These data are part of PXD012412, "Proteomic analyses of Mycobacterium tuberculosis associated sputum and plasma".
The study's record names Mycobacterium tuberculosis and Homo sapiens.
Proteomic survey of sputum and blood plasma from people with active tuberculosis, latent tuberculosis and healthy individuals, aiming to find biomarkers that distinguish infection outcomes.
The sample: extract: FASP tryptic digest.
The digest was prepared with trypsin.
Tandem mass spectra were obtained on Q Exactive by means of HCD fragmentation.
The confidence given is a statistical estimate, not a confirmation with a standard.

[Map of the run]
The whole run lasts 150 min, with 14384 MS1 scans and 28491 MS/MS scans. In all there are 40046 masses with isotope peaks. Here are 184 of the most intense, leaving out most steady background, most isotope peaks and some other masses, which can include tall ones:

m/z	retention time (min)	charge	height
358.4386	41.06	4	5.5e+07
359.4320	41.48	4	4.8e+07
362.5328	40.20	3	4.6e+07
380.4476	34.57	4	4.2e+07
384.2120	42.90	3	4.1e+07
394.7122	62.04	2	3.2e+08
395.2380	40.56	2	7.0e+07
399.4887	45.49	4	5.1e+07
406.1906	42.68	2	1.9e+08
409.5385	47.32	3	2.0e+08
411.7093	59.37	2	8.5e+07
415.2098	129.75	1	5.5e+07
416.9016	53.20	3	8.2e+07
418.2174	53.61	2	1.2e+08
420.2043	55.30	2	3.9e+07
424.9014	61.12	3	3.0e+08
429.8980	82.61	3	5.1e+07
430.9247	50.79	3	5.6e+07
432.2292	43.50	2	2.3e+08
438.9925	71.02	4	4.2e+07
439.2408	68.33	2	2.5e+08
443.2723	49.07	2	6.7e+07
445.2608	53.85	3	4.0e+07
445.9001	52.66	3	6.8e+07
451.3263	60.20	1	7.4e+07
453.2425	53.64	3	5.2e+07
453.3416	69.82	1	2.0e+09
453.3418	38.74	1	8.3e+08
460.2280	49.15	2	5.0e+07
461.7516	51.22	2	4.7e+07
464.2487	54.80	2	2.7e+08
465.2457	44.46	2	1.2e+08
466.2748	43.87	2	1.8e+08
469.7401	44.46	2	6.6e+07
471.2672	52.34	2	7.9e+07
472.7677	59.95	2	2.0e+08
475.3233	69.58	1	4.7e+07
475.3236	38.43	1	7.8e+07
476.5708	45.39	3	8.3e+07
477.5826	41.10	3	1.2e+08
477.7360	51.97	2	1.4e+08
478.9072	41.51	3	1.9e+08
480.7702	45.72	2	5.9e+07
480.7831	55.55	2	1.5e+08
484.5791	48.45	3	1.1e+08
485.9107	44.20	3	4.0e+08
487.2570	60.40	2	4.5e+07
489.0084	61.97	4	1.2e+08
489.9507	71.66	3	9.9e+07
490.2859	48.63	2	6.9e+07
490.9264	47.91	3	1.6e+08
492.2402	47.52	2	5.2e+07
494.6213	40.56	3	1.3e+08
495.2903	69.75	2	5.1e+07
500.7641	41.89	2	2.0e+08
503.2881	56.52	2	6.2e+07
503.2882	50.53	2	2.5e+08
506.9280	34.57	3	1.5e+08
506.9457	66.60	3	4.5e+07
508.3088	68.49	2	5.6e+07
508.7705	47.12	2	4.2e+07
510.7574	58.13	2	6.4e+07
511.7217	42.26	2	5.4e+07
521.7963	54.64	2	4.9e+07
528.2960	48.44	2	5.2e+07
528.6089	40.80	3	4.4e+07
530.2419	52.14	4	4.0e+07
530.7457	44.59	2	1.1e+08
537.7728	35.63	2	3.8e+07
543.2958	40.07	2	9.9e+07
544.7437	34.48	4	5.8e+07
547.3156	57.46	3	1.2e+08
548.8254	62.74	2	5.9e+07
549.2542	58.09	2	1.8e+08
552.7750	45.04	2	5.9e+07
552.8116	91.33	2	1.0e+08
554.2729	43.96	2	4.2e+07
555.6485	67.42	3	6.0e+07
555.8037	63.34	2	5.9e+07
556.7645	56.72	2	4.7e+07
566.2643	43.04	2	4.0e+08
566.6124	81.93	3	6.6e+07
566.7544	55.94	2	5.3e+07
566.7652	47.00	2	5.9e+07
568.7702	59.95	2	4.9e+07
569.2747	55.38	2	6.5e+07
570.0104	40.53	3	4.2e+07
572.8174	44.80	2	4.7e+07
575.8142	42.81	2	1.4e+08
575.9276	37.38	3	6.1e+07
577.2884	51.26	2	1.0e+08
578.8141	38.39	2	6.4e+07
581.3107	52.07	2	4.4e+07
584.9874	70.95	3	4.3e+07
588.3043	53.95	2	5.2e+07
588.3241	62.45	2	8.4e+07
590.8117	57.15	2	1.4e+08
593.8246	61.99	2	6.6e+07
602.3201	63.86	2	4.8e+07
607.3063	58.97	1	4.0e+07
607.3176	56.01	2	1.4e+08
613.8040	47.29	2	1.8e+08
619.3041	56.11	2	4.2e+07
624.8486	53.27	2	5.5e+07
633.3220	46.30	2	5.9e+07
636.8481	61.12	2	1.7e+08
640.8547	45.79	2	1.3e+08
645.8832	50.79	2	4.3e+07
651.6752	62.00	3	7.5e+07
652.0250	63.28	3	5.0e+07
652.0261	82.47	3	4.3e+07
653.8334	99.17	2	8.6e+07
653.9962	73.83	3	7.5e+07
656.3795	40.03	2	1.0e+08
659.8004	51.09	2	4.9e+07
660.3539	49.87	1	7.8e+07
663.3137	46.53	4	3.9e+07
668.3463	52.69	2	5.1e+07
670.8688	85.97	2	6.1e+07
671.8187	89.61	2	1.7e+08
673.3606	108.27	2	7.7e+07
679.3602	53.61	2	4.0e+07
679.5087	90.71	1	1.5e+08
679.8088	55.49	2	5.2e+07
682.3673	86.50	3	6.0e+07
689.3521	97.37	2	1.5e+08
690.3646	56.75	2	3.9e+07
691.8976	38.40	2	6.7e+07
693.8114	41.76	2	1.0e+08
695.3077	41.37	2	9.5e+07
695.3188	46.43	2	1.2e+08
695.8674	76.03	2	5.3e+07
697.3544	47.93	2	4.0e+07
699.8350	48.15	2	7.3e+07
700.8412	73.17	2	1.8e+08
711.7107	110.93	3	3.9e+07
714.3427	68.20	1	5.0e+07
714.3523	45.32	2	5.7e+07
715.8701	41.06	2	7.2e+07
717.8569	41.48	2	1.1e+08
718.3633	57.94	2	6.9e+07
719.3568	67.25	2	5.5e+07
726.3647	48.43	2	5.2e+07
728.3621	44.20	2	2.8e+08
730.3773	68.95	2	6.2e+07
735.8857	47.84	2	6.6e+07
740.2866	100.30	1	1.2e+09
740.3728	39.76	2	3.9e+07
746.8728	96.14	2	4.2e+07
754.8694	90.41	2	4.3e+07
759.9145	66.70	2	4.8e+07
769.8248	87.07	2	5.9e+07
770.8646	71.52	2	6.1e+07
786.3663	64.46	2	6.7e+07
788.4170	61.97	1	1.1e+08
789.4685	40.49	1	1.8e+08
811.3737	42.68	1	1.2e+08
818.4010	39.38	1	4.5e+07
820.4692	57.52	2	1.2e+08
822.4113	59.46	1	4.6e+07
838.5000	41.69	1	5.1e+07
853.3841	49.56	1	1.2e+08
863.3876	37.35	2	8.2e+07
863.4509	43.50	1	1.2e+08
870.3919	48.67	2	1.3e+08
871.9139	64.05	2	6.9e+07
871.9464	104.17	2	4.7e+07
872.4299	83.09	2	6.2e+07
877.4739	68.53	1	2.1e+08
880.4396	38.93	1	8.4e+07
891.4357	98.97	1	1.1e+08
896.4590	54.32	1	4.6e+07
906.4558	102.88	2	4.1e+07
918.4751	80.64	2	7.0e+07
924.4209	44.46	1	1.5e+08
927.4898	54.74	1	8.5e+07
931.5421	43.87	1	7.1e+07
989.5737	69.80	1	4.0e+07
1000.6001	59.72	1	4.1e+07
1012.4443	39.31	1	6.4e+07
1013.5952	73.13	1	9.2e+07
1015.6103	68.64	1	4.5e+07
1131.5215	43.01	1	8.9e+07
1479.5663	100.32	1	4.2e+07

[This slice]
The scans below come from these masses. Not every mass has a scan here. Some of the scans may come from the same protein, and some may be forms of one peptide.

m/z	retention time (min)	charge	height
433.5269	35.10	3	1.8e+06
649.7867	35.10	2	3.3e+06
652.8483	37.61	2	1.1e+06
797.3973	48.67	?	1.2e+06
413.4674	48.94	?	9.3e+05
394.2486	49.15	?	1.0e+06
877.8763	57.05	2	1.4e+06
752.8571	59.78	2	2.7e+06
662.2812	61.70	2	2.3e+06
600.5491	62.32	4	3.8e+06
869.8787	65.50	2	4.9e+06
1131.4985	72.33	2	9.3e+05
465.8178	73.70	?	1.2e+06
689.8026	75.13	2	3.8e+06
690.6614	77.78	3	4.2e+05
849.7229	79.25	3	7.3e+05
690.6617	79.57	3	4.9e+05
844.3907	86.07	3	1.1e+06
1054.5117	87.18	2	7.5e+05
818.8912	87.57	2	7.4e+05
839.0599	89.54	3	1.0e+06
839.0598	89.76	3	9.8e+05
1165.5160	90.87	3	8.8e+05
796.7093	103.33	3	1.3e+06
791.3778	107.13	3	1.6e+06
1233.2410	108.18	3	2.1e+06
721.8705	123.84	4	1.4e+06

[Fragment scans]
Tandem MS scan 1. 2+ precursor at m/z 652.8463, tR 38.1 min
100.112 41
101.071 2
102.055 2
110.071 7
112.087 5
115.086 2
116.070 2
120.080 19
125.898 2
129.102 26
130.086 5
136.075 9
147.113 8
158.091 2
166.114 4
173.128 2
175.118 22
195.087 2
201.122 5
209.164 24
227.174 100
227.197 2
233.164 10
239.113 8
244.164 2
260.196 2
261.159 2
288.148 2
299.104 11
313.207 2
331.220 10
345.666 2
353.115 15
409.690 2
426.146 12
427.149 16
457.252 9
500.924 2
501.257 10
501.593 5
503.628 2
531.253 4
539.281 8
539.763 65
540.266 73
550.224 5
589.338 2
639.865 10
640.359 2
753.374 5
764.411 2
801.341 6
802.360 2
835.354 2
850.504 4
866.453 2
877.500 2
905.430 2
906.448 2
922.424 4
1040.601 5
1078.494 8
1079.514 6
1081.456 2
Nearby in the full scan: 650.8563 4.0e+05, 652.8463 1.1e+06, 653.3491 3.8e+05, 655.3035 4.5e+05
Peak labels: none made
Matches: not identified

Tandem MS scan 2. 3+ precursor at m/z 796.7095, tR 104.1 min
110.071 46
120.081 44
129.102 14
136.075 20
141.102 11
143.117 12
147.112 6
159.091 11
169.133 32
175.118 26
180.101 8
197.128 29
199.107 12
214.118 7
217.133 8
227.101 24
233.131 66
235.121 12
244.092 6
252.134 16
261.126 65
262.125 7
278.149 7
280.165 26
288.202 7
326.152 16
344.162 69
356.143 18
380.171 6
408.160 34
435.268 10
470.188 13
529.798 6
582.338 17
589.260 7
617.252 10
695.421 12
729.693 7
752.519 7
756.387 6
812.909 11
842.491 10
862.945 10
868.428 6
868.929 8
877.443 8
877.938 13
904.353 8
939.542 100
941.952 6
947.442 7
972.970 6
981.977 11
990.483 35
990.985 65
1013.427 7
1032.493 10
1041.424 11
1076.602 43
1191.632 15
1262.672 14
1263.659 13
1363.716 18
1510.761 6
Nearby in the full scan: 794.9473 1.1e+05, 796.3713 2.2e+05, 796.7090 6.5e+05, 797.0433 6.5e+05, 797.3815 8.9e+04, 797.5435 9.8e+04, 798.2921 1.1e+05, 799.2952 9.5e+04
Peak labels:
| m/z | ion |
|---|---|
| 175.118 | y1 +R |
| 288.202 | y2 +I |
| 435.268 | y3 +F |
| 582.338 | y4 +F |
| 695.421 | y5 +L |
| 842.491 | y6 +F |
| 939.542 | y7 +P |
| 1076.602 | y8 +H |
| 1191.632 | y9 +D |
| 1262.672 | y10 +A |
| 110.071 | H immonium |
| 120.081 | F immonium |
Matches: {"CSRM[Oxidation]EPRFCADHPFLFFIR": "high"}
Protein: Serpin B8 (SERPINB8, P50452)

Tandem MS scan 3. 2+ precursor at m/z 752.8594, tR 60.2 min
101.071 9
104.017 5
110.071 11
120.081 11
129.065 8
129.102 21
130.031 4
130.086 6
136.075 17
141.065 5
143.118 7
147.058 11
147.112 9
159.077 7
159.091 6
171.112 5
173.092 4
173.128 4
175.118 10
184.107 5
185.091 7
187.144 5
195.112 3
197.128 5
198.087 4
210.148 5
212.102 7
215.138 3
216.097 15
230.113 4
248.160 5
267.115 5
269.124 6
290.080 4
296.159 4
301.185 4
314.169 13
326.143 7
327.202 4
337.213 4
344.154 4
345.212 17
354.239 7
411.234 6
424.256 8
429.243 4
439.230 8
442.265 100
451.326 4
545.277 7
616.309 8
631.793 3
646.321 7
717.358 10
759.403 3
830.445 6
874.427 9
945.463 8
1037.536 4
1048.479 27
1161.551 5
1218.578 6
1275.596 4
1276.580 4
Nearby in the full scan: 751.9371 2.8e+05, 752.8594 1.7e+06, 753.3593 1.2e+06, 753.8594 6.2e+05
Peak labels:
| m/z | ion |
|---|---|
| 147.112 | y1 +K |
| 248.160 | y2 +T |
| 345.212 | y3 +P |
| 442.265 | y4 +P |
| 616.309 | y5 +C[Propionamide] |
| 717.358 | y6 +T |
| 830.445 | y7 +L |
| 945.463 | y8 +D |
| 1048.479 | y9 +C |
| 1161.551 | y10 +L |
| 1218.578 | y11 +G |
| 1275.596 | y12 +G |
| 129.065 | b2 +GA |
| 230.113 | b3 +T |
| 344.154 | b5 +GG |
| 129.102 | y1-H2O |
| 130.086 | y1-NH3 |
| 327.202 | y3-H2O |
| 424.256 | y4-H2O |
| 212.102 | b3-H2O |
| 269.124 | b4-H2O |
| 326.143 | b5-H2O |
| 439.230 | b6-H2O |
| 101.071 | a2 |
| 141.065 | internal-TG-H2O |
| 143.118 | internal-GL-CO |
| 159.077 | internal-TG |
| 171.112 | internal-GL |
| 173.092 | internal-AT |
| 187.144 | internal-LT-CO |
| 195.112 | internal-PP |
| 197.128 | internal-LT-H2O |
| 198.087 | internal-TGG-H2O |
| 215.138 | internal-LT |
| 216.097 | internal-TGG |
| 296.159 | internal-PPT |
Matches: {"GATGGLCDLTC[Propionamide]PPTK": "medium"}
Protein: Mucin-5B (MUC5B, Q9HC84), if the peptide is right

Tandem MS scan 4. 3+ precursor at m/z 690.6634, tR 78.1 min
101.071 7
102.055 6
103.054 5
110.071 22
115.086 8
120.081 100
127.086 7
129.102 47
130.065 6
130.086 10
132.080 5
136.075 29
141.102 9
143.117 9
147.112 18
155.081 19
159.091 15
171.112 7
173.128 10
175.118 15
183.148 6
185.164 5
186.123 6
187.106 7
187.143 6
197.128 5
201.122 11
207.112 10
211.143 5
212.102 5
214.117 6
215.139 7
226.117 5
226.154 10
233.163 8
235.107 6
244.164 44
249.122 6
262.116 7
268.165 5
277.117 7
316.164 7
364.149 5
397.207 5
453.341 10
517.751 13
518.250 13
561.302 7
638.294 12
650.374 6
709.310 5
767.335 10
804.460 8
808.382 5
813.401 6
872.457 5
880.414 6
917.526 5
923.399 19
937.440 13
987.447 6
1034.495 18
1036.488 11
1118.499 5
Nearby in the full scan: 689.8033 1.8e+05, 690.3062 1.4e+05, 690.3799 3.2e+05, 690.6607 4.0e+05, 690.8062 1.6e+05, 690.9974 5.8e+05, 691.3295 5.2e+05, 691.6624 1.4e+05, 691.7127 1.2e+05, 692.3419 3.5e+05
Peak labels:
| m/z | ion |
|---|---|
| 147.112 | y1 +K |
| 244.164 | y2 +P |
| 638.294 | y5 +GC[Propionamide]Y |
| 767.335 | y6 +E |
| 880.414 | y7 +L |
| 937.440 | y8 +G |
| 1034.495 | y9 +P |
| 517.751 | y9++ |
| 212.102 | b2 +NP |
| 709.310 | b7 |
| 923.399 | b9 +VD |
| 1036.488 | b10 +L |
| 129.102 | y1-H2O |
| 130.086 | y1-NH3 |
| 226.154 | y2-H2O |
| 268.165 | internal-LPG |
| 397.207 | internal-PGLE |
| 102.055 | E immonium |
| 110.071 | H immonium |
| 136.075 | Y immonium |
| 518.250 | y9++ isotope |
Matches: {"NPSGHCLVDLPGLEGC[Propionamide]YPK": "medium"}
Protein: Mucin-5B (MUC5B, Q9HC84), if the peptide is right

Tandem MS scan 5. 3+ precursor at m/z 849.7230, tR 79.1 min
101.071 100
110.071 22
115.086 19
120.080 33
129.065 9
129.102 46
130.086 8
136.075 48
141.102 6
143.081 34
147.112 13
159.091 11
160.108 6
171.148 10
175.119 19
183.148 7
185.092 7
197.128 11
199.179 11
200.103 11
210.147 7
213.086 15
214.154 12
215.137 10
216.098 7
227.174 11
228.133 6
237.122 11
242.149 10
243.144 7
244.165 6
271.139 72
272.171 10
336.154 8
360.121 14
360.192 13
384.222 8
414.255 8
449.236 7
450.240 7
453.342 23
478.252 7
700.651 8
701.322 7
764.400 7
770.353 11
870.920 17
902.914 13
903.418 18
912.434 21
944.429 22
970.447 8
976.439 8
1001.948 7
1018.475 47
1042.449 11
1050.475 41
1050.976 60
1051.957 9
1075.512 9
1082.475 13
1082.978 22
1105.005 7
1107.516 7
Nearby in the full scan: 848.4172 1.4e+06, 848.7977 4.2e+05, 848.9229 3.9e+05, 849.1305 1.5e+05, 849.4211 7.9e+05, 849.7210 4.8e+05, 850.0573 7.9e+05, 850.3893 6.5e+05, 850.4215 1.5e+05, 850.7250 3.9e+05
Peak labels:
| m/z | ion |
|---|---|
| 175.119 | y1 +R |
| 478.252 | y3 +RM[Oxidation] |
| 902.914 | y15++ |
| 976.439 | y16++ +M[Oxidation] |
| 1082.475 | y18++ +PD |
| 143.081 | b2 +AA |
| 271.139 | b3 +Q |
| 384.222 | b4 +L |
| 414.255 | y3-CH4SO |
| 870.920 | y15-CH4SO++ |
| 944.429 | y16-CH4SO++ |
| 1050.475 | y18-CH4SO++ |
| 1105.005 | b20-NH3++ |
| 115.086 | a2 |
| 243.144 | a3 |
| 101.071 | Q immonium |
| 903.418 | y15++ isotope |
| 1050.976 | y18-CH4SO++ isotope |
| 1082.978 | y18++ isotope |
Matches: {"AAQLPDM[Oxidation]PLEELGQQVDCDRM[Oxidation]R": "fairly high"}
Protein: Mucin-5B (MUC5B, Q9HC84)

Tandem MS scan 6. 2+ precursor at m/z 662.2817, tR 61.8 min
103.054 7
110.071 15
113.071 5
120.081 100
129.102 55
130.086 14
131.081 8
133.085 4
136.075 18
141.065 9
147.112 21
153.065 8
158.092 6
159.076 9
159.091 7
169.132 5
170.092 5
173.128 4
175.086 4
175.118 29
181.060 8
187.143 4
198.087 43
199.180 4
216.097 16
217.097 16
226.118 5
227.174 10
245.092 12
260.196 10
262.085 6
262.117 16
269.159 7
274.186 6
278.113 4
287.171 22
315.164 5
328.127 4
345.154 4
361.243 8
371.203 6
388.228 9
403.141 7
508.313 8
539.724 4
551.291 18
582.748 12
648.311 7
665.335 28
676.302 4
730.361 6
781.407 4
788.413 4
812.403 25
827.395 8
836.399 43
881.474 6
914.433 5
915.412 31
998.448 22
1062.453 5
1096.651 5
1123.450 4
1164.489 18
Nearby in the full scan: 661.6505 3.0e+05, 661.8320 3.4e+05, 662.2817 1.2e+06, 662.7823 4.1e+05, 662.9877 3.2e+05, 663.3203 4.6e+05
Peak labels:
| m/z | ion |
|---|---|
| 175.118 | y1 +R |
| 274.186 | y2 +V |
| 388.228 | y3 +N |
| 551.291 | y4 +Y |
| 665.335 | y5 +N |
| 812.403 | y6 +F |
| 915.412 | y7 +C |
| 1062.453 | y8 +M[Oxidation] |
| 262.117 | b2 +FN |
| 158.092 | y1-NH3 |
| 371.203 | y3-NH3 |
| 648.311 | y5-NH3 |
| 998.448 | y8-CH4SO |
| 245.092 | b2-NH3 |
| 345.154 | b3-CH4SO |
| 120.081 | F immonium |
| 136.075 | Y immonium |
Matches: {"FNM[Oxidation]CFNYNVR": "high"}
Protein: Mucin-5B (MUC5B, Q9HC84)

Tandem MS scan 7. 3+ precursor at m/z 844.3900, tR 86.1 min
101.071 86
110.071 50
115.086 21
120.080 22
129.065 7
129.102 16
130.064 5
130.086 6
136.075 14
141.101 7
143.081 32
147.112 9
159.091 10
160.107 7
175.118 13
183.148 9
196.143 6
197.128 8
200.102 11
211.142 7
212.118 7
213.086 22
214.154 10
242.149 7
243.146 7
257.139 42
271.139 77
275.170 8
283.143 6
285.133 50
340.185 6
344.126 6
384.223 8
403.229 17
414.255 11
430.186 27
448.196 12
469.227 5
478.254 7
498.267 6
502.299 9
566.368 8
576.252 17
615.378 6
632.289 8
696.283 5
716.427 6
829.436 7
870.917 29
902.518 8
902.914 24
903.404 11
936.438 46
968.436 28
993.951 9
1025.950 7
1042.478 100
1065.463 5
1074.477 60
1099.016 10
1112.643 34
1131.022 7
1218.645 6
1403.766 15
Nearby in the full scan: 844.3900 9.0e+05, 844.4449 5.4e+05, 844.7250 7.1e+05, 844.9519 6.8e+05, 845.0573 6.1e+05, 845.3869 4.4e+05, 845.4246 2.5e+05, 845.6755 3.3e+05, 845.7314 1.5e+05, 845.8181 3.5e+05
Against scan 5, this peptide measures about 16.00 Da lighter. The peaks in common include that scan's b2, b3, b4, y1, y3 and y15++. Moved by the same mass, divided by the ion's charge: scan 5's y16++ to 968.436, y18++ to 1074.477.
Peak labels:
| m/z | ion |
|---|---|
| 175.118 | y1 +R |
| 478.254 | y3 +RM[Oxidation] |
| 696.283 | y5 +CD |
| 902.914 | y15++ |
| 968.436 | y16++ +M |
| 1025.950 | y17++ +D |
| 1074.477 | y18++ +P |
| 1131.022 | y19++ +L |
| 143.081 | b2 +AA |
| 271.139 | b3 +Q |
| 384.223 | b4 +L |
| 414.255 | y3-CH4SO |
| 576.252 | y4-NH3 |
| 632.289 | y5-CH4SO |
| 870.917 | y15-CH4SO++ |
| 936.438 | y16-CH4SO++ |
| 993.951 | y17-CH4SO++ |
| 1042.478 | y18-CH4SO++ |
| 1065.463 | y18-H2O++ |
| 1099.016 | y19-CH4SO++ |
| 115.086 | a2 |
| 243.146 | a3 |
| 340.185 | internal-PLE |
| 344.126 | internal-PDM |
| 469.227 | internal-PLEE |
| 101.071 | Q immonium |
Matches: {"AAQLPDMPLEELGQQVDCDRM[Oxidation]R": "fairly high"}
Protein: Mucin-5B (MUC5B, Q9HC84)

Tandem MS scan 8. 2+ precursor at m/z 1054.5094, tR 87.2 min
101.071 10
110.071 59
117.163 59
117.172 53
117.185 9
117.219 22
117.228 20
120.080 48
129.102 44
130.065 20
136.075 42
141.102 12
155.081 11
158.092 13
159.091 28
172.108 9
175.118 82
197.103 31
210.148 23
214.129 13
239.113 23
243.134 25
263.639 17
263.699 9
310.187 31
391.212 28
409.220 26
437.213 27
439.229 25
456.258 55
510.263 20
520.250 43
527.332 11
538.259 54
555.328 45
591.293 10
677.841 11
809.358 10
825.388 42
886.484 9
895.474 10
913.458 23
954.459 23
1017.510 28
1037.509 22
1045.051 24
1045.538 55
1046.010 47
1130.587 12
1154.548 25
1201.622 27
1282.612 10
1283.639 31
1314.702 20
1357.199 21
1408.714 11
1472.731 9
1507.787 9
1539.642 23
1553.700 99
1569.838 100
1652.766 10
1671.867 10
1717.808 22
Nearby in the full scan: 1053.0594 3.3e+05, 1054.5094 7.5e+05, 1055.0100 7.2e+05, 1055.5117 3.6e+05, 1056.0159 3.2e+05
Peak labels:
| m/z | ion |
|---|---|
| 175.118 | y1 +R |
| 391.212 | y3 +LC |
| 520.250 | y4 +E |
| 591.293 | y5 +A |
| 825.388 | y7 +AY |
| 1154.548 | y10 +SLE |
| 1282.612 | y11 +Q |
| 1553.700 | y13 +PC[Propionamide] |
| 1652.766 | y14 +V |
| 214.129 | b2 +GR |
| 456.258 | b4 +LE |
| 555.328 | b5 +V |
| 1283.639 | b11 |
| 677.841 | b12++ +A |
| 1717.808 | b15 +YAE |
| 158.092 | y1-NH3 |
| 1017.510 | y17-NH3++ |
| 197.103 | b2-NH3 |
| 310.187 | b3-NH3 |
| 439.229 | b4-NH3 |
| 527.332 | a5 |
| 1046.010 | parent-NH3++ |
| 243.134 | internal-LE |
| 101.071 | Q immonium |
| 136.075 | Y immonium |
Matches: {"GRLEVPC[Propionamide]QSLEAYAELCR": "medium"}
Protein: Mucin-5B (MUC5B, Q9HC84), if the peptide is right

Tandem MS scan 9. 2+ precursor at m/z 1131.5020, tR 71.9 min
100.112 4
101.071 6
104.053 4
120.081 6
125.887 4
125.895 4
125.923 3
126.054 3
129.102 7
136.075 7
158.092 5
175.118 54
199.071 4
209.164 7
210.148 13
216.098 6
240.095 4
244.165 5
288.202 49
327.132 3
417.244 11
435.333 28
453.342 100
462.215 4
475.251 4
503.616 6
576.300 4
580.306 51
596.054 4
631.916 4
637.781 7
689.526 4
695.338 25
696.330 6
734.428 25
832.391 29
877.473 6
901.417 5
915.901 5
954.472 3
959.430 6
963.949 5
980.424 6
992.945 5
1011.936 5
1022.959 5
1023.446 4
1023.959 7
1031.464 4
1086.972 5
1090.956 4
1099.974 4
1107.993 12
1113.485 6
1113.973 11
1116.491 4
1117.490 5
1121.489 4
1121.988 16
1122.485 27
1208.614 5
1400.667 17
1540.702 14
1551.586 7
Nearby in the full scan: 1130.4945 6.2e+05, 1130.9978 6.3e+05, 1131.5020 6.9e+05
Peak labels:
| m/z | ion |
|---|---|
| 175.118 | y1 +R |
| 288.202 | y2 +L |
| 417.244 | y3 +E |
| 580.306 | y4 +Y |
| 695.338 | y5 +D |
| 832.391 | y6 +H |
| 158.092 | y1-NH3 |
| 1031.464 | y8-NH3 |
| 101.071 | Q immonium |
| 104.053 | M immonium |
| 136.075 | Y immonium |
Matches: {"GLMCANSQQSPPLCHDYELR": "fairly high"}
Protein: Mucin-5B (MUC5B, Q9HC84)

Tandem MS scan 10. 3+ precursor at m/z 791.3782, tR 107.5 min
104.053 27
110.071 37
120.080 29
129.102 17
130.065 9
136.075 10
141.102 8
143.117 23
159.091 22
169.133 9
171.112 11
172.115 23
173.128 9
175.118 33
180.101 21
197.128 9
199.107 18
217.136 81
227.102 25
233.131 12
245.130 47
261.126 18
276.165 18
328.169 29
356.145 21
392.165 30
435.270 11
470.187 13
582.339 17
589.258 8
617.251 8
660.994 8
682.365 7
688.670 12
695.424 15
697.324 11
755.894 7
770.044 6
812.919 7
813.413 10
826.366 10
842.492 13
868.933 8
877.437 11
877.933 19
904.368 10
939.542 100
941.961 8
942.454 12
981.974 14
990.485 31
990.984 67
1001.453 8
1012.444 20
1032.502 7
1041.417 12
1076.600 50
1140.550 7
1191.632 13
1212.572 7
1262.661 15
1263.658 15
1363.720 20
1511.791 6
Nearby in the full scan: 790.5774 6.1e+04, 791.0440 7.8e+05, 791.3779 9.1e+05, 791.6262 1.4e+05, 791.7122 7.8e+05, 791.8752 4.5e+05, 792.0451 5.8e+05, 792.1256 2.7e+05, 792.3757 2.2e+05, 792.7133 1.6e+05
Against scan 2, this peptide measures about 15.99 Da lighter. Shared peaks include that scan's y3, y4, y5, y6, y7, y8, y9 and y10.
Peak labels:
| m/z | ion |
|---|---|
| 175.118 | y1 +R |
| 435.270 | y3 +FI |
| 582.339 | y4 +F |
| 695.424 | y5 +L |
| 842.492 | y6 +F |
| 939.542 | y7 +P |
| 1076.600 | y8 +H |
| 1191.632 | y9 +D |
| 1262.661 | y10 +A |
| 104.053 | M immonium |
| 110.071 | H immonium |
| 120.080 | F immonium |
| 1263.658 | y10 isotope |
Matches: {"CSRMEPRFCADHPFLFFIR": "high"}
Protein: Serpin B8 (SERPINB8, P50452)

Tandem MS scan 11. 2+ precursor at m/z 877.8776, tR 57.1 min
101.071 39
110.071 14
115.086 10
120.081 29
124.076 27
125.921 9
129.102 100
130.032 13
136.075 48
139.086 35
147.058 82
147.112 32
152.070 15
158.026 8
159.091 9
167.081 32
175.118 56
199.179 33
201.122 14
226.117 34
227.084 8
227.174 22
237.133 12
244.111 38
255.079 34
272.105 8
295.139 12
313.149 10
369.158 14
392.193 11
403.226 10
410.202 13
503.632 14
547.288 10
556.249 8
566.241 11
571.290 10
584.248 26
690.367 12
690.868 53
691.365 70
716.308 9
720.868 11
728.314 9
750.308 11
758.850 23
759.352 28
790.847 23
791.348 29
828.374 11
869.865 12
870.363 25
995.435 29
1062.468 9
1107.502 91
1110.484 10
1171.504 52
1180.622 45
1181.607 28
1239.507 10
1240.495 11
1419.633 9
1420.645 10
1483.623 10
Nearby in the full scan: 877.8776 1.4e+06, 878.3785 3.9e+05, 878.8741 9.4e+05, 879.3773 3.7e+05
Peak labels:
| m/z | ion |
|---|---|
| 147.112 | y1 +K |
| 1171.504 | y9 |
| 790.847 | y13++ |
| 272.105 | b2 +C[Propionamide]P |
| 369.158 | b3 +P |
| 584.248 | b5 +SQ |
| 828.374 | b7 +PF |
| 129.102 | y1-H2O |
| 1107.502 | y9-CH4SO |
| 758.850 | y13-CH4SO++ |
| 566.241 | b5-H2O |
| 147.058 | a1 |
| 244.111 | a2 |
| 556.249 | a5 |
| 295.139 | internal-PSQ-H2O |
| 313.149 | internal-PSQ |
| 392.193 | internal-PFF |
| 410.202 | internal-PPSQ |
| 750.308 | internal-PFFNED |
| 101.071 | Q immonium |
| 120.081 | F immonium |
| 759.352 | y13-CH4SO++ isotope |
| 791.348 | y13++ isotope |
Matches: {"C[Propionamide]PPSQPFFNEDQM[Oxidation]K": "low"}
Protein: Mucin-5B (MUC5B, Q9HC84), if the peptide is right

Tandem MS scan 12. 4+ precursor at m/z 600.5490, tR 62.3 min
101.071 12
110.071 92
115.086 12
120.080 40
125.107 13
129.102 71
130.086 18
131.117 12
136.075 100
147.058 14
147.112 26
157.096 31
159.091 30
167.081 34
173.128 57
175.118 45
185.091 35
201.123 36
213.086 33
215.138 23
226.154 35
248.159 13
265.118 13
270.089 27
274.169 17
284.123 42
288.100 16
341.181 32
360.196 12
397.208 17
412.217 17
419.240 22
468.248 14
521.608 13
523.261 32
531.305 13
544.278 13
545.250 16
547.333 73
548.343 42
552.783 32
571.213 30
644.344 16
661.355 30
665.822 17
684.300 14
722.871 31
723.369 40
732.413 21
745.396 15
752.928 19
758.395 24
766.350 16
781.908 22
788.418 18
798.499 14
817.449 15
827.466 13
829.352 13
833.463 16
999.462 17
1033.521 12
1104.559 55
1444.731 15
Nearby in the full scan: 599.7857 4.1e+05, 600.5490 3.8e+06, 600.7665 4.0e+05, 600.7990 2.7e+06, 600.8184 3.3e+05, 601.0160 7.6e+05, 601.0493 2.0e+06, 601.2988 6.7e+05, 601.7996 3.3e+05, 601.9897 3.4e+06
Peak labels:
| m/z | ion |
|---|---|
| 147.112 | y1 +K |
| 547.333 | y4 +PFR |
| 274.169 | y4++ |
| 732.413 | y6 +AN |
| 833.463 | y7 +T |
| 1104.559 | y9 +PC[Propionamide] |
| 552.783 | y9++ |
| 1444.731 | y12 +PKD |
| 722.871 | y12++ |
| 758.395 | y13++ +A |
| 201.123 | b2 +LS |
| 129.102 | y1-H2O |
| 130.086 | y1-NH3 |
| 644.344 | y5-NH3 |
| 173.128 | a2 |
| 270.089 | internal-PSC-H2O |
| 284.123 | internal-PDA |
| 288.100 | internal-PSC |
| 341.181 | internal-PKD |
| 397.208 | internal-PDAL |
| 412.217 | internal-APKD |
| 571.213 | internal-PSCPDA |
| 120.080 | F immonium |
| 723.369 | y12++ isotope |
Matches: {"LSPSCPDALAPKDPC[Propionamide]TANPFRK": "low"}
Protein: Mucin-5B (MUC5B, Q9HC84) (or a close relative), if the peptide is right

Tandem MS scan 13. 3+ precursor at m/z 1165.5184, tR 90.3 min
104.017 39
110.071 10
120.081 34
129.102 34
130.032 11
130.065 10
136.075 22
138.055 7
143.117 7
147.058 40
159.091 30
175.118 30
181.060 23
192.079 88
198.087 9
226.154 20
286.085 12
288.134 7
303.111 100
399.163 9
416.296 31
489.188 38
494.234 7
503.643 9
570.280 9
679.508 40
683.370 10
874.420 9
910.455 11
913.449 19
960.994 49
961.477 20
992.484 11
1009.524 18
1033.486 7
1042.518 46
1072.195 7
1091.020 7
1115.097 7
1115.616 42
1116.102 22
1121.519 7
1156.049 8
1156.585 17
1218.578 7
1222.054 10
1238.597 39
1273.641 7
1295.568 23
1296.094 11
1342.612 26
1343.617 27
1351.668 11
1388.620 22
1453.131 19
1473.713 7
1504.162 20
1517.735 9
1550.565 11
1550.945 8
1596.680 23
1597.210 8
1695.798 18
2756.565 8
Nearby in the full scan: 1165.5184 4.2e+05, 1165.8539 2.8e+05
Peak labels:
| m/z | ion |
|---|---|
| 175.118 | y1 +R |
| 416.296 | y3 +KI |
| 910.455 | y7 |
| 1009.524 | y8 +V |
| 1238.597 | y11 +GGD |
| 1351.668 | y12 +L |
| 1695.798 | y15 +SEQ |
| 960.994 | y17++ +PK |
| 1042.518 | y18++ +Y |
| 1222.054 | y21++ +DED |
| 1295.568 | y22++ +F |
| 1388.620 | y23++ +W |
| 1453.131 | y24++ +E |
| 303.111 | b2 +C[Propionamide]Q |
| 489.188 | b3 +W |
| 992.484 | y8-NH3 |
| 1033.486 | y18-H2O++ |
| 1091.020 | y19-H2O++ |
| 1156.049 | y20-NH3++ |
| 286.085 | b2-NH3 |
| 147.058 | a1 |
| 226.154 | internal-PK |
| 288.134 | internal-WT |
| 570.280 | internal-PKSEQ |
| 683.370 | internal-PKSEQL |
| 120.081 | F immonium |
| 136.075 | Y immonium |
| 159.091 | W immonium |
Matches: {"C[Propionamide]QWTEWFDEDYPKSEQLGGDVESYDKIR": "low"}
Protein: Mucin-5B (MUC5B, Q9HC84), if the peptide is right

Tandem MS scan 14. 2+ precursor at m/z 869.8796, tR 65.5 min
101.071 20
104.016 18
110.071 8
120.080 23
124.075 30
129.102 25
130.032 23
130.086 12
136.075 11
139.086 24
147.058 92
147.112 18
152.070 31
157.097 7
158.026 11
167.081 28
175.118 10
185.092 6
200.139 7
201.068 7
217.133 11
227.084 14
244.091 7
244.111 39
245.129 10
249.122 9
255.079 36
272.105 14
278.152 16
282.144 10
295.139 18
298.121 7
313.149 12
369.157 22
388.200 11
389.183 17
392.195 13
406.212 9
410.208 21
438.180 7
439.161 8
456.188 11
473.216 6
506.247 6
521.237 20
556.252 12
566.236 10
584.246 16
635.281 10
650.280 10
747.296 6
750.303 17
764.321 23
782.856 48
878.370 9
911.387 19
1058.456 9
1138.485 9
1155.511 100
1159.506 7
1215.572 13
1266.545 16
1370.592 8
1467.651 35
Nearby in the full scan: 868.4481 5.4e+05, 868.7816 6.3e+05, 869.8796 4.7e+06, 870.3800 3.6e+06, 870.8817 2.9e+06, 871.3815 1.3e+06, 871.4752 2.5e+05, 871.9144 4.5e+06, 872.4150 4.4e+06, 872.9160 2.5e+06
Peak labels:
| m/z | ion |
|---|---|
| 147.112 | y1 +K |
| 278.152 | y2 +M |
| 406.212 | y3 +Q |
| 521.237 | y4 +D |
| 650.280 | y5 +E |
| 764.321 | y6 +N |
| 911.387 | y7 +F |
| 1058.456 | y8 +F |
| 1155.511 | y9 +P |
| 1370.592 | y11 +SQ |
| 1467.651 | y12 +P |
| 782.856 | y13++ +P |
| 272.105 | b2 +C[Propionamide]P |
| 369.157 | b3 +P |
| 456.188 | b4 +S |
| 584.246 | b5 +Q |
| 129.102 | y1-H2O |
| 130.086 | y1-NH3 |
| 388.200 | y3-H2O |
| 389.183 | y3-NH3 |
| 747.296 | y6-NH3 |
| 1138.485 | y9-NH3 |
| 1266.545 | y10-NH3 |
| 438.180 | b4-H2O |
| 566.236 | b5-H2O |
| 147.058 | a1 |
| 244.111 | a2 |
| 556.252 | a5 |
| 157.097 | internal-PS-CO |
| 167.081 | internal-PS-H2O |
| 185.092 | internal-PS |
| 217.133 | internal-PF-CO |
| 244.091 | internal-NE |
| 245.129 | internal-PF |
| 282.144 | internal-PPS |
| 295.139 | internal-PSQ-H2O |
| 313.149 | internal-PSQ |
| 392.195 | internal-PFF |
| 635.281 | internal-PFFNE |
| 750.303 | internal-PFFNED |
| 101.071 | Q immonium |
| 120.080 | F immonium |
Matches: {"C[Propionamide]PPSQPFFNEDQMK": "fairly high"}
Protein: Mucin-5B (MUC5B, Q9HC84)

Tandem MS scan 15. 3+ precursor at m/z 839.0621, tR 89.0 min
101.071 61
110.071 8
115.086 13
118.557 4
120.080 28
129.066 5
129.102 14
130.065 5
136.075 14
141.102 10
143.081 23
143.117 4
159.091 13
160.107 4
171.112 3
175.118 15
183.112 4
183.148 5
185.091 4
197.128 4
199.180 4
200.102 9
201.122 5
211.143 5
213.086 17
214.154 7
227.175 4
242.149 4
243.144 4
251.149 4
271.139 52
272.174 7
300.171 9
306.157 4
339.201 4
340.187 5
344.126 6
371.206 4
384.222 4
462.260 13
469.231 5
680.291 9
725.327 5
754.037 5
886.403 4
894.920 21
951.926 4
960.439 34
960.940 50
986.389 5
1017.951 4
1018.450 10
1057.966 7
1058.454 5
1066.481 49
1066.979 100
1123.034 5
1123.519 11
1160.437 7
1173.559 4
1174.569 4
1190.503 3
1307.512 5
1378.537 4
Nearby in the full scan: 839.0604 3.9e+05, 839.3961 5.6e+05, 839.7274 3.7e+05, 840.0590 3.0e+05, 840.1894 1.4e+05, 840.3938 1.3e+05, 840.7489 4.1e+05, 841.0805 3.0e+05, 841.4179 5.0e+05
Against scan 7, this peptide measures about 15.98 Da lighter. Recurring here: that scan's b2, b3, b4 and y1. Moved by the same mass, divided by the ion's charge: scan 7's y3 to 462.260, y5 to 680.291, y15++ to 894.920, y16++ to 960.439, y17++ to 1017.951.
Peak labels:
| m/z | ion |
|---|---|
| 175.118 | y1 +R |
| 306.157 | y2 +M |
| 462.260 | y3 +R |
| 680.291 | y5 +CD |
| 725.327 | y12++ |
| 894.920 | y15++ +PLE |
| 960.439 | y16++ +M |
| 1017.951 | y17++ +D |
| 1066.481 | y18++ +P |
| 1123.034 | y19++ +L |
| 143.081 | b2 +AA |
| 271.139 | b3 +Q |
| 384.222 | b4 +L |
| 1190.503 | y10-NH3 |
| 886.403 | y15-NH3++ |
| 951.926 | y16-NH3++ |
| 1057.966 | y18-NH3++ |
| 115.086 | a2 |
| 243.144 | a3 |
| 339.201 | internal-QLP |
| 340.187 | internal-PLE |
| 344.126 | internal-PDM |
| 469.231 | internal-PLEE |
| 101.071 | Q immonium |
| 960.940 | y16++ isotope |
| 1018.450 | y17++ isotope |
| 1066.979 | y18++ isotope |
Matches: {"AAQLPDMPLEELGQQVDCDRMR": "high"}
Protein: Mucin-5B (MUC5B, Q9HC84)

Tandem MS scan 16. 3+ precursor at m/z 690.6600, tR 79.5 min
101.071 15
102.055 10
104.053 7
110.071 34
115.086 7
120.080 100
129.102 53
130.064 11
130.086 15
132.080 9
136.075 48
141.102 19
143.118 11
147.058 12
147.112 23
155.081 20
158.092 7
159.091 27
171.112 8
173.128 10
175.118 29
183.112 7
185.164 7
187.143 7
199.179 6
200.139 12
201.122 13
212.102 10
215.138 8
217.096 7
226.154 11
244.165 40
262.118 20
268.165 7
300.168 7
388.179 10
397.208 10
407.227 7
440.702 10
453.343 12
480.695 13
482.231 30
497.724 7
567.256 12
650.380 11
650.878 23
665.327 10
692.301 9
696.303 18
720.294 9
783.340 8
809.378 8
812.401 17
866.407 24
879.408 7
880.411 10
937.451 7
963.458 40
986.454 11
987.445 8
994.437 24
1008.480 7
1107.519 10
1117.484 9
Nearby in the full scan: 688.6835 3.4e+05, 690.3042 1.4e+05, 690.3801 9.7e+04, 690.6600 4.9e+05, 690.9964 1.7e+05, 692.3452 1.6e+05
Peak labels:
| m/z | ion |
|---|---|
| 147.112 | y1 +K |
| 244.165 | y2 +P |
| 407.227 | y3 +Y |
| 567.256 | y5 +GC |
| 696.303 | y6 +E |
| 809.378 | y7 +L |
| 866.407 | y8 +G |
| 963.458 | y9 +P |
| 482.231 | y9++ |
| 212.102 | b2 +NP |
| 879.408 | b8 |
| 994.437 | b9 +D |
| 497.724 | b9++ |
| 1107.519 | b10 +L |
| 129.102 | y1-H2O |
| 130.086 | y1-NH3 |
| 226.154 | y2-H2O |
| 268.165 | internal-LPG |
| 397.208 | internal-PGLE |
| 102.055 | E immonium |
| 110.071 | H immonium |
| 136.075 | Y immonium |
Matches: {"NPSGHC[Propionamide]LVDLPGLEGCYPK": "medium"}
Protein: Mucin-5B (MUC5B, Q9HC84), if the peptide is right

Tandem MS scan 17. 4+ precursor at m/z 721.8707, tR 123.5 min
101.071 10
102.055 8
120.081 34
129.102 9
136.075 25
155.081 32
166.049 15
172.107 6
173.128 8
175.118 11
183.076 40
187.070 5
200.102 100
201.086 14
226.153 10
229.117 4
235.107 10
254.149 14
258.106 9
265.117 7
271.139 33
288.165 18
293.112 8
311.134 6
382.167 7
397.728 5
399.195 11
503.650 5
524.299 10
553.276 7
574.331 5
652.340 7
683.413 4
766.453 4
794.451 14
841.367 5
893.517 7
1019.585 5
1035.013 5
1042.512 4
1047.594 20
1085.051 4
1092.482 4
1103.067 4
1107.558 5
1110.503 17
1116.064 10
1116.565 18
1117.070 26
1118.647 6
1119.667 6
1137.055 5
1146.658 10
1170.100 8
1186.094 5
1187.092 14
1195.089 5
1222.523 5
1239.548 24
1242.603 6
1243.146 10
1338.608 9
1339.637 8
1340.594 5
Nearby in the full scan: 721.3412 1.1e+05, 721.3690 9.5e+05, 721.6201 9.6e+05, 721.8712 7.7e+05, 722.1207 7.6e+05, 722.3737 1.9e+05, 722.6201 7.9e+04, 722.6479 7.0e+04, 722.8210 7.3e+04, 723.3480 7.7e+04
Peak labels:
| m/z | ion |
|---|---|
| 175.118 | y1 +R |
| 1117.070 | y20++ |
| 200.102 | b2 +AQ |
| 271.139 | b3 +A |
| 399.195 | b4 +Q |
| 553.276 | b6 +PG |
| 652.340 | b7 +V |
| 183.076 | b2-NH3 |
| 382.167 | b4-NH3 |
| 172.107 | a2 |
| 254.149 | internal-PGV |
| 101.071 | Q immonium |
| 102.055 | E immonium |
| 120.081 | F immonium |
Matches: {"AQAQPGVPLRELGQVVECSLDFGLVCR": "low"}
Protein: Mucin-5B (MUC5B, Q9HC84), if the peptide is right

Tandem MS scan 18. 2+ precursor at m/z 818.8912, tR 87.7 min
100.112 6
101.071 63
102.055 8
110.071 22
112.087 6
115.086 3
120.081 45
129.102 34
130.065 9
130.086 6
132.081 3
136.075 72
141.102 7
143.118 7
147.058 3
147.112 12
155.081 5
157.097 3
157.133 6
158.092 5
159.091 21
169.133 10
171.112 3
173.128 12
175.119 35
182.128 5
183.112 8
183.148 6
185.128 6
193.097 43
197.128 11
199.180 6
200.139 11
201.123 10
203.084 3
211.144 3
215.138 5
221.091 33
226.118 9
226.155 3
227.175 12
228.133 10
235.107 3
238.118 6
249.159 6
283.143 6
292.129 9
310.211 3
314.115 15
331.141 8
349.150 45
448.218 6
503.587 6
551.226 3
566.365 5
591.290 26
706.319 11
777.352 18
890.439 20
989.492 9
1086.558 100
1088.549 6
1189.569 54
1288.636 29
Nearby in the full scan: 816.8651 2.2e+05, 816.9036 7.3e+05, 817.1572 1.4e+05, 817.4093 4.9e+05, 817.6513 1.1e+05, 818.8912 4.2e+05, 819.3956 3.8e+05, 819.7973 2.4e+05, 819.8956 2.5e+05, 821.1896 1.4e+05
Peak labels:
| m/z | ion |
|---|---|
| 175.119 | y1 +R |
| 591.290 | y4 +IEC[Propionamide] |
| 706.319 | y5 +D |
| 777.352 | y6 +A |
| 890.439 | y7 +L |
| 1086.558 | y9 +PV |
| 1189.569 | y10 +C |
| 221.091 | b2 +GY |
| 349.150 | b3 +Q |
| 448.218 | b4 +V |
| 551.226 | b5 +C |
| 1288.636 | b12 |
| 158.092 | y1-NH3 |
| 203.084 | b2-H2O |
| 331.141 | b3-H2O |
| 193.097 | a2 |
| 157.133 | internal-LA-CO |
| 169.133 | internal-PV-CO |
| 185.128 | internal-LA |
| 197.128 | internal-PV |
| 200.139 | internal-QV-CO |
| 228.133 | internal-QV |
| 292.129 | internal-YQ |
| 310.211 | internal-PVL |
| 101.071 | Q immonium |
| 102.055 | E immonium |
| 112.087 | R-NH3 immonium |
| 136.075 | Y immonium |
Matches: {"GYQVCPVLADIEC[Propionamide]R": "medium"}
Protein: Mucin-5B (MUC5B, Q9HC84), if the peptide is right

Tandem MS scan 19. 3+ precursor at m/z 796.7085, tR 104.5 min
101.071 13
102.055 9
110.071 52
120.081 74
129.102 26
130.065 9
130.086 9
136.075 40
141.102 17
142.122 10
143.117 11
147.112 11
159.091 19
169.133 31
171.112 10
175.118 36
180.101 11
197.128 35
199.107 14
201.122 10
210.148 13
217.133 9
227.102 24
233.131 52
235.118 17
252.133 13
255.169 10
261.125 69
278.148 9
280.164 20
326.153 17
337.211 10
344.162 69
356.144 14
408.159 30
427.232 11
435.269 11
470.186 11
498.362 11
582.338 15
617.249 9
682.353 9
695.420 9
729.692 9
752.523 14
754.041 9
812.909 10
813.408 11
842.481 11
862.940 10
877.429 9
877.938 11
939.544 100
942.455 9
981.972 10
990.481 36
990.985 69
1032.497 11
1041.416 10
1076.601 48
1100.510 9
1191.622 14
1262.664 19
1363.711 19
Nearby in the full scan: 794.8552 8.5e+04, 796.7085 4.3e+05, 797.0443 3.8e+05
Same precursor as scan 2 and at about the same time. The peaks in common include scan 2's y3, y4, y5, y6, y7, y8, y9 and y10.
Peak labels:
| m/z | ion |
|---|---|
| 175.118 | y1 +R |
| 435.269 | y3 +FI |
| 582.338 | y4 +F |
| 695.420 | y5 +L |
| 842.481 | y6 +F |
| 939.544 | y7 +P |
| 1076.601 | y8 +H |
| 1191.622 | y9 +D |
| 1262.664 | y10 +A |
| 102.055 | E immonium |
| 110.071 | H immonium |
| 120.081 | F immonium |
Matches: {"CSRM[Oxidation]EPRFCADHPFLFFIR": "high"}
Protein: Serpin B8 (SERPINB8, P50452)

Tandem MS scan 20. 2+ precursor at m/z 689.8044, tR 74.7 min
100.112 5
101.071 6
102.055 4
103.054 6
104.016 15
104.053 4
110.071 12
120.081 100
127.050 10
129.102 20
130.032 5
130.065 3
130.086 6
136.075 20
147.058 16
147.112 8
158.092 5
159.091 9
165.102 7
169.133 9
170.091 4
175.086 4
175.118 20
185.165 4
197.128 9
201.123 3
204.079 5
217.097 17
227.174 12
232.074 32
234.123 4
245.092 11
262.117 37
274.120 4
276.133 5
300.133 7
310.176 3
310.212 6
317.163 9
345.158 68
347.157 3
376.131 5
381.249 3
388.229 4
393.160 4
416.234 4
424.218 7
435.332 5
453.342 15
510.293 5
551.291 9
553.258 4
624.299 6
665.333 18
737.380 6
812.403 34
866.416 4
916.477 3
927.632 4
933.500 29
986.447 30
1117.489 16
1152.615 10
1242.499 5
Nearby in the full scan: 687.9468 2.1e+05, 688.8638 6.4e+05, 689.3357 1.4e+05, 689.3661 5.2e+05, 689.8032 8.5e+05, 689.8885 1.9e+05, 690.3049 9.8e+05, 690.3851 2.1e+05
Relative to scan 6, the neutral mass is about 55.05 Da heavier. The peaks in common include scan 6's b2, y1, y3, y4, y5 and y6. Shifted by that mass: that scan's y8 to 1117.489.
Peak labels:
| m/z | ion |
|---|---|
| 175.118 | y1 +R |
| 388.229 | y3 +NV |
| 551.291 | y4 +Y |
| 665.333 | y5 +N |
| 812.403 | y6 +F |
| 986.447 | y7 +C[Propionamide] |
| 1117.489 | y8 +M |
| 262.117 | b2 +FN |
| 393.160 | b3 +M |
| 158.092 | y1-NH3 |
| 245.092 | b2-NH3 |
| 376.131 | b3-NH3 |
| 234.123 | a2 |
| 104.053 | M immonium |
| 120.081 | F immonium |
| 136.075 | Y immonium |
Matches: {"FNMC[Propionamide]FNYNVR": "fairly high"}
Protein: Mucin-5B (MUC5B, Q9HC84)

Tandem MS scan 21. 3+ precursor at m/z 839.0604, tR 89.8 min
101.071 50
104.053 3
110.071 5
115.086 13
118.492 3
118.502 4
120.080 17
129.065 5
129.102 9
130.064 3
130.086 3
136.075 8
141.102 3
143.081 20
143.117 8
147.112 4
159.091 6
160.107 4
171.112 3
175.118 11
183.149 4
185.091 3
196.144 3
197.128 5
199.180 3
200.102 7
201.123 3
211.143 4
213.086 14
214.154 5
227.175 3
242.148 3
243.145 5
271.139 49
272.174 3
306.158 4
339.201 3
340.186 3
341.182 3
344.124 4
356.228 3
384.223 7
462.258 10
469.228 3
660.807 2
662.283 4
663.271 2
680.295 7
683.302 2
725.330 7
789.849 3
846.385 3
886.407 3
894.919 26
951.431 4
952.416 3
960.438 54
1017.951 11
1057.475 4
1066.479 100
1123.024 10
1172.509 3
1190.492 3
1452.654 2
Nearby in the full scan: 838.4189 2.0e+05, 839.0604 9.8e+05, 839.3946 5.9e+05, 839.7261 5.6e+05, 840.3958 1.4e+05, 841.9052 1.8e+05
The same precursor as scan 15. The peaks in common include scan 15's y3, y5, y12++, y15++, y16++, y17++, y18++ and y19++.
Peak labels:
| m/z | ion |
|---|---|
| 175.118 | y1 +R |
| 306.158 | y2 +M |
| 462.258 | y3 +R |
| 680.295 | y5 +CD |
| 660.807 | y11++ |
| 725.330 | y12++ +E |
| 789.849 | y13++ +E |
| 846.385 | y14++ +L |
| 894.919 | y15++ +P |
| 960.438 | y16++ +M |
| 1017.951 | y17++ +D |
| 1066.479 | y18++ +P |
| 1123.024 | y19++ +L |
| 143.081 | b2 +AA |
| 271.139 | b3 +Q |
| 384.223 | b4 +L |
| 662.283 | y5-H2O |
| 663.271 | y5-NH3 |
| 1190.492 | y10-NH3 |
| 886.407 | y15-NH3++ |
| 951.431 | y16-H2O++ |
| 1057.475 | y18-H2O++ |
| 115.086 | a2 |
| 243.145 | a3 |
| 356.228 | a4 |
| 143.117 | internal-LG-CO |
| 171.112 | internal-LG |
| 183.149 | internal-LP-CO |
| 185.091 | internal-PD-CO |
| 200.102 | internal-AQ |
| 211.143 | internal-LP |
| 213.086 | internal-PD |
| 214.154 | internal-QL-CO |
| 242.148 | internal-QL |
| 339.201 | internal-QLP |
| 340.186 | internal-PLE |
| 344.124 | internal-PDM |
| 469.228 | internal-PLEE |
| 683.302 | internal-PDMPLE |
| 101.071 | Q immonium |
| 104.053 | M immonium |
Matches: {"AAQLPDMPLEELGQQVDCDRMR": "high"}
Protein: Mucin-5B (MUC5B, Q9HC84)

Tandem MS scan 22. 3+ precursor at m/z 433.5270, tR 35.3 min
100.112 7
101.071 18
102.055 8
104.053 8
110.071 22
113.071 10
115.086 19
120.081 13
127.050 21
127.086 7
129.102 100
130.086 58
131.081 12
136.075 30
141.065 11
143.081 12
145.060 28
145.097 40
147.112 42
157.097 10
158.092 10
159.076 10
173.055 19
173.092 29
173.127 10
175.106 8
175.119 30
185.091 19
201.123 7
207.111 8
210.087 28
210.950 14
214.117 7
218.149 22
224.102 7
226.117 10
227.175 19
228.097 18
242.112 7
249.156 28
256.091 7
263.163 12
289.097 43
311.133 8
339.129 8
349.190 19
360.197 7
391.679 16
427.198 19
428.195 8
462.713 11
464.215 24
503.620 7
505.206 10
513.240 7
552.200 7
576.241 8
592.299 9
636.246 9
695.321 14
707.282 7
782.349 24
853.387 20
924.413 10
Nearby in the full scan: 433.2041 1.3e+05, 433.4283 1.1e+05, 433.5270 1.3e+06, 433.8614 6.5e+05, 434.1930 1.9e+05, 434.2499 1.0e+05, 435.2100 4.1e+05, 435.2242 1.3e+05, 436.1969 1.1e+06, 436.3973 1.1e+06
Peak labels:
| m/z | ion |
|---|---|
| 147.112 | y1 +K |
| 218.149 | y2 +A |
| 349.190 | y3 +M |
| 464.215 | y4 +D |
| 695.321 | y6 +CK |
| 782.349 | y7 +S |
| 391.679 | y7++ |
| 853.387 | y8 +A |
| 427.198 | y8++ |
| 462.713 | y9++ +A |
| 513.240 | y10++ +T |
| 173.055 | b2 +DG |
| 129.102 | y1-H2O |
| 130.086 | y1-NH3 |
| 201.123 | y2-NH3 |
| 224.102 | y4-NH3++ |
| 256.091 | b3-H2O |
| 145.060 | a2 |
| 104.053 | M immonium |
Matches: {"DGTTAASCKDMAK": "high"}
Protein: Mucin-5B (MUC5B, Q9HC84)

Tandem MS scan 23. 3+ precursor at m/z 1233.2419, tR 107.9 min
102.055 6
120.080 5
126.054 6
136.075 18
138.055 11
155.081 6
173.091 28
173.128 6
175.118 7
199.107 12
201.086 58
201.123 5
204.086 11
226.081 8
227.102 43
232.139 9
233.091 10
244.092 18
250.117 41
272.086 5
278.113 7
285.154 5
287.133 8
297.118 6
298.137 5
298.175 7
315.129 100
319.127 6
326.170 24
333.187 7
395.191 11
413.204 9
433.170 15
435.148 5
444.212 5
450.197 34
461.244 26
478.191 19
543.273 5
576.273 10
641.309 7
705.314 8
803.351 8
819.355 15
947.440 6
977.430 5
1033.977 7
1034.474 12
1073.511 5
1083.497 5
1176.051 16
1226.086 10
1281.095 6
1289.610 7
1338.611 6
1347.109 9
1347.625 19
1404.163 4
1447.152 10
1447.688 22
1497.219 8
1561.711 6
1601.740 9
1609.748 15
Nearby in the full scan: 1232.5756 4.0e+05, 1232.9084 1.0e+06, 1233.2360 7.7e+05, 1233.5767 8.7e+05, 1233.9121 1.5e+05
Peak labels:
| m/z | ion |
|---|---|
| 175.118 | y1 +R |
| 232.139 | y2 +G |
| 333.187 | y3 +T |
| 461.244 | y4 +Q |
| 576.273 | y5 +D |
| 705.314 | y6 +E |
| 819.355 | y7 +N |
| 201.086 | b2 +AE |
| 315.129 | b3 +N |
| 478.191 | b4 +Y |
| 803.351 | b7 +PEV |
| 1497.219 | b28++ |
| 297.118 | b3-H2O |
| 173.091 | a2 |
| 287.133 | a3 |
| 450.197 | a4 |
| 173.128 | internal-SI-CO |
| 199.107 | internal-PE-CO |
| 201.123 | internal-SI |
| 226.081 | internal-EN-H2O |
| 227.102 | internal-PE |
| 244.092 | internal-EN |
| 250.117 | internal-NY-CO |
| 278.113 | internal-NY |
| 285.154 | internal-QVG |
| 326.170 | internal-PEV |
| 413.204 | internal-PEVS |
| 433.170 | internal-CSLE |
| 641.309 | internal-PEVSID |
| 102.055 | E immonium |
| 136.075 | Y immonium |
Matches: {"AENYPEVSIDQVGQVLTCSLETGLTCKNEDQTGR": "fairly high"}
Protein: Mucin-5B (MUC5B, Q9HC84)

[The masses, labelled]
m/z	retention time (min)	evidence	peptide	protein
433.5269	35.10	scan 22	DGTTAASCKDMAK	MUC5B
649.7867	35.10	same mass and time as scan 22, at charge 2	DGTTAASCKDMAK	MUC5B
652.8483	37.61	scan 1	unassigned	-
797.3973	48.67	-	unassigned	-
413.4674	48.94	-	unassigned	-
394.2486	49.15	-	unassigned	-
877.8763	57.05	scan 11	C[Propionamide]PPSQPFFNEDQM[Oxidation]K (only a guess)	MUC5B, if the peptide is right
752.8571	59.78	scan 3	GATGGLCDLTC[Propionamide]PPTK (uncertain)	MUC5B, if the peptide is right
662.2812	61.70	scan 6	FNM[Oxidation]CFNYNVR	MUC5B
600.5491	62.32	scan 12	LSPSCPDALAPKDPC[Propionamide]TANPFRK (only a guess)	MUC5B (or a close relative), if the peptide is right
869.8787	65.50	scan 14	C[Propionamide]PPSQPFFNEDQMK	MUC5B
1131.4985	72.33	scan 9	GLMCANSQQSPPLCHDYELR	MUC5B
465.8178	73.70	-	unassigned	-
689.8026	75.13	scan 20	FNMC[Propionamide]FNYNVR	MUC5B
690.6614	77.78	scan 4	NPSGHCLVDLPGLEGC[Propionamide]YPK (uncertain)	MUC5B, if the peptide is right
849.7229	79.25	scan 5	AAQLPDM[Oxidation]PLEELGQQVDCDRM[Oxidation]R	MUC5B
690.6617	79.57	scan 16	NPSGHC[Propionamide]LVDLPGLEGCYPK (uncertain)	MUC5B, if the peptide is right
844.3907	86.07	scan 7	AAQLPDMPLEELGQQVDCDRM[Oxidation]R	MUC5B
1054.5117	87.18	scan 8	GRLEVPC[Propionamide]QSLEAYAELCR (uncertain)	MUC5B, if the peptide is right
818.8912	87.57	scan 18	GYQVCPVLADIEC[Propionamide]R (uncertain)	MUC5B, if the peptide is right
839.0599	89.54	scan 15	AAQLPDMPLEELGQQVDCDRMR	MUC5B
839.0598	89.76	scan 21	AAQLPDMPLEELGQQVDCDRMR	MUC5B
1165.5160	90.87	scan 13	C[Propionamide]QWTEWFDEDYPKSEQLGGDVESYDKIR (only a guess)	MUC5B, if the peptide is right
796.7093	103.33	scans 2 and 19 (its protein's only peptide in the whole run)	CSRM[Oxidation]EPRFCADHPFLFFIR	SERPINB8 (rests on one peptide)
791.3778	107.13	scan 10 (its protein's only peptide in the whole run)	CSRMEPRFCADHPFLFFIR	SERPINB8 (rests on one peptide)
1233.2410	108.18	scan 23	AENYPEVSIDQVGQVLTCSLETGLTCKNEDQTGR	MUC5B
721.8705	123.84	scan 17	AQAQPGVPLRELGQVVECSLDFGLVCR (uncertain)	MUC5B, if the peptide is right

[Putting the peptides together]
- Scans 5, 6, 7, 9, 14, 15, 20, 21, 22 and 23: 6 peptides of Mucin-5B (MUC5B, Q9HC84). These scans cover residues 1200-1213, 1382-1423, 1832-1875 and 5236-5248 of its 5762 residues. Scans 3, 4, 8, 11, 12, 13, 16, 17 and 18 may belong here too.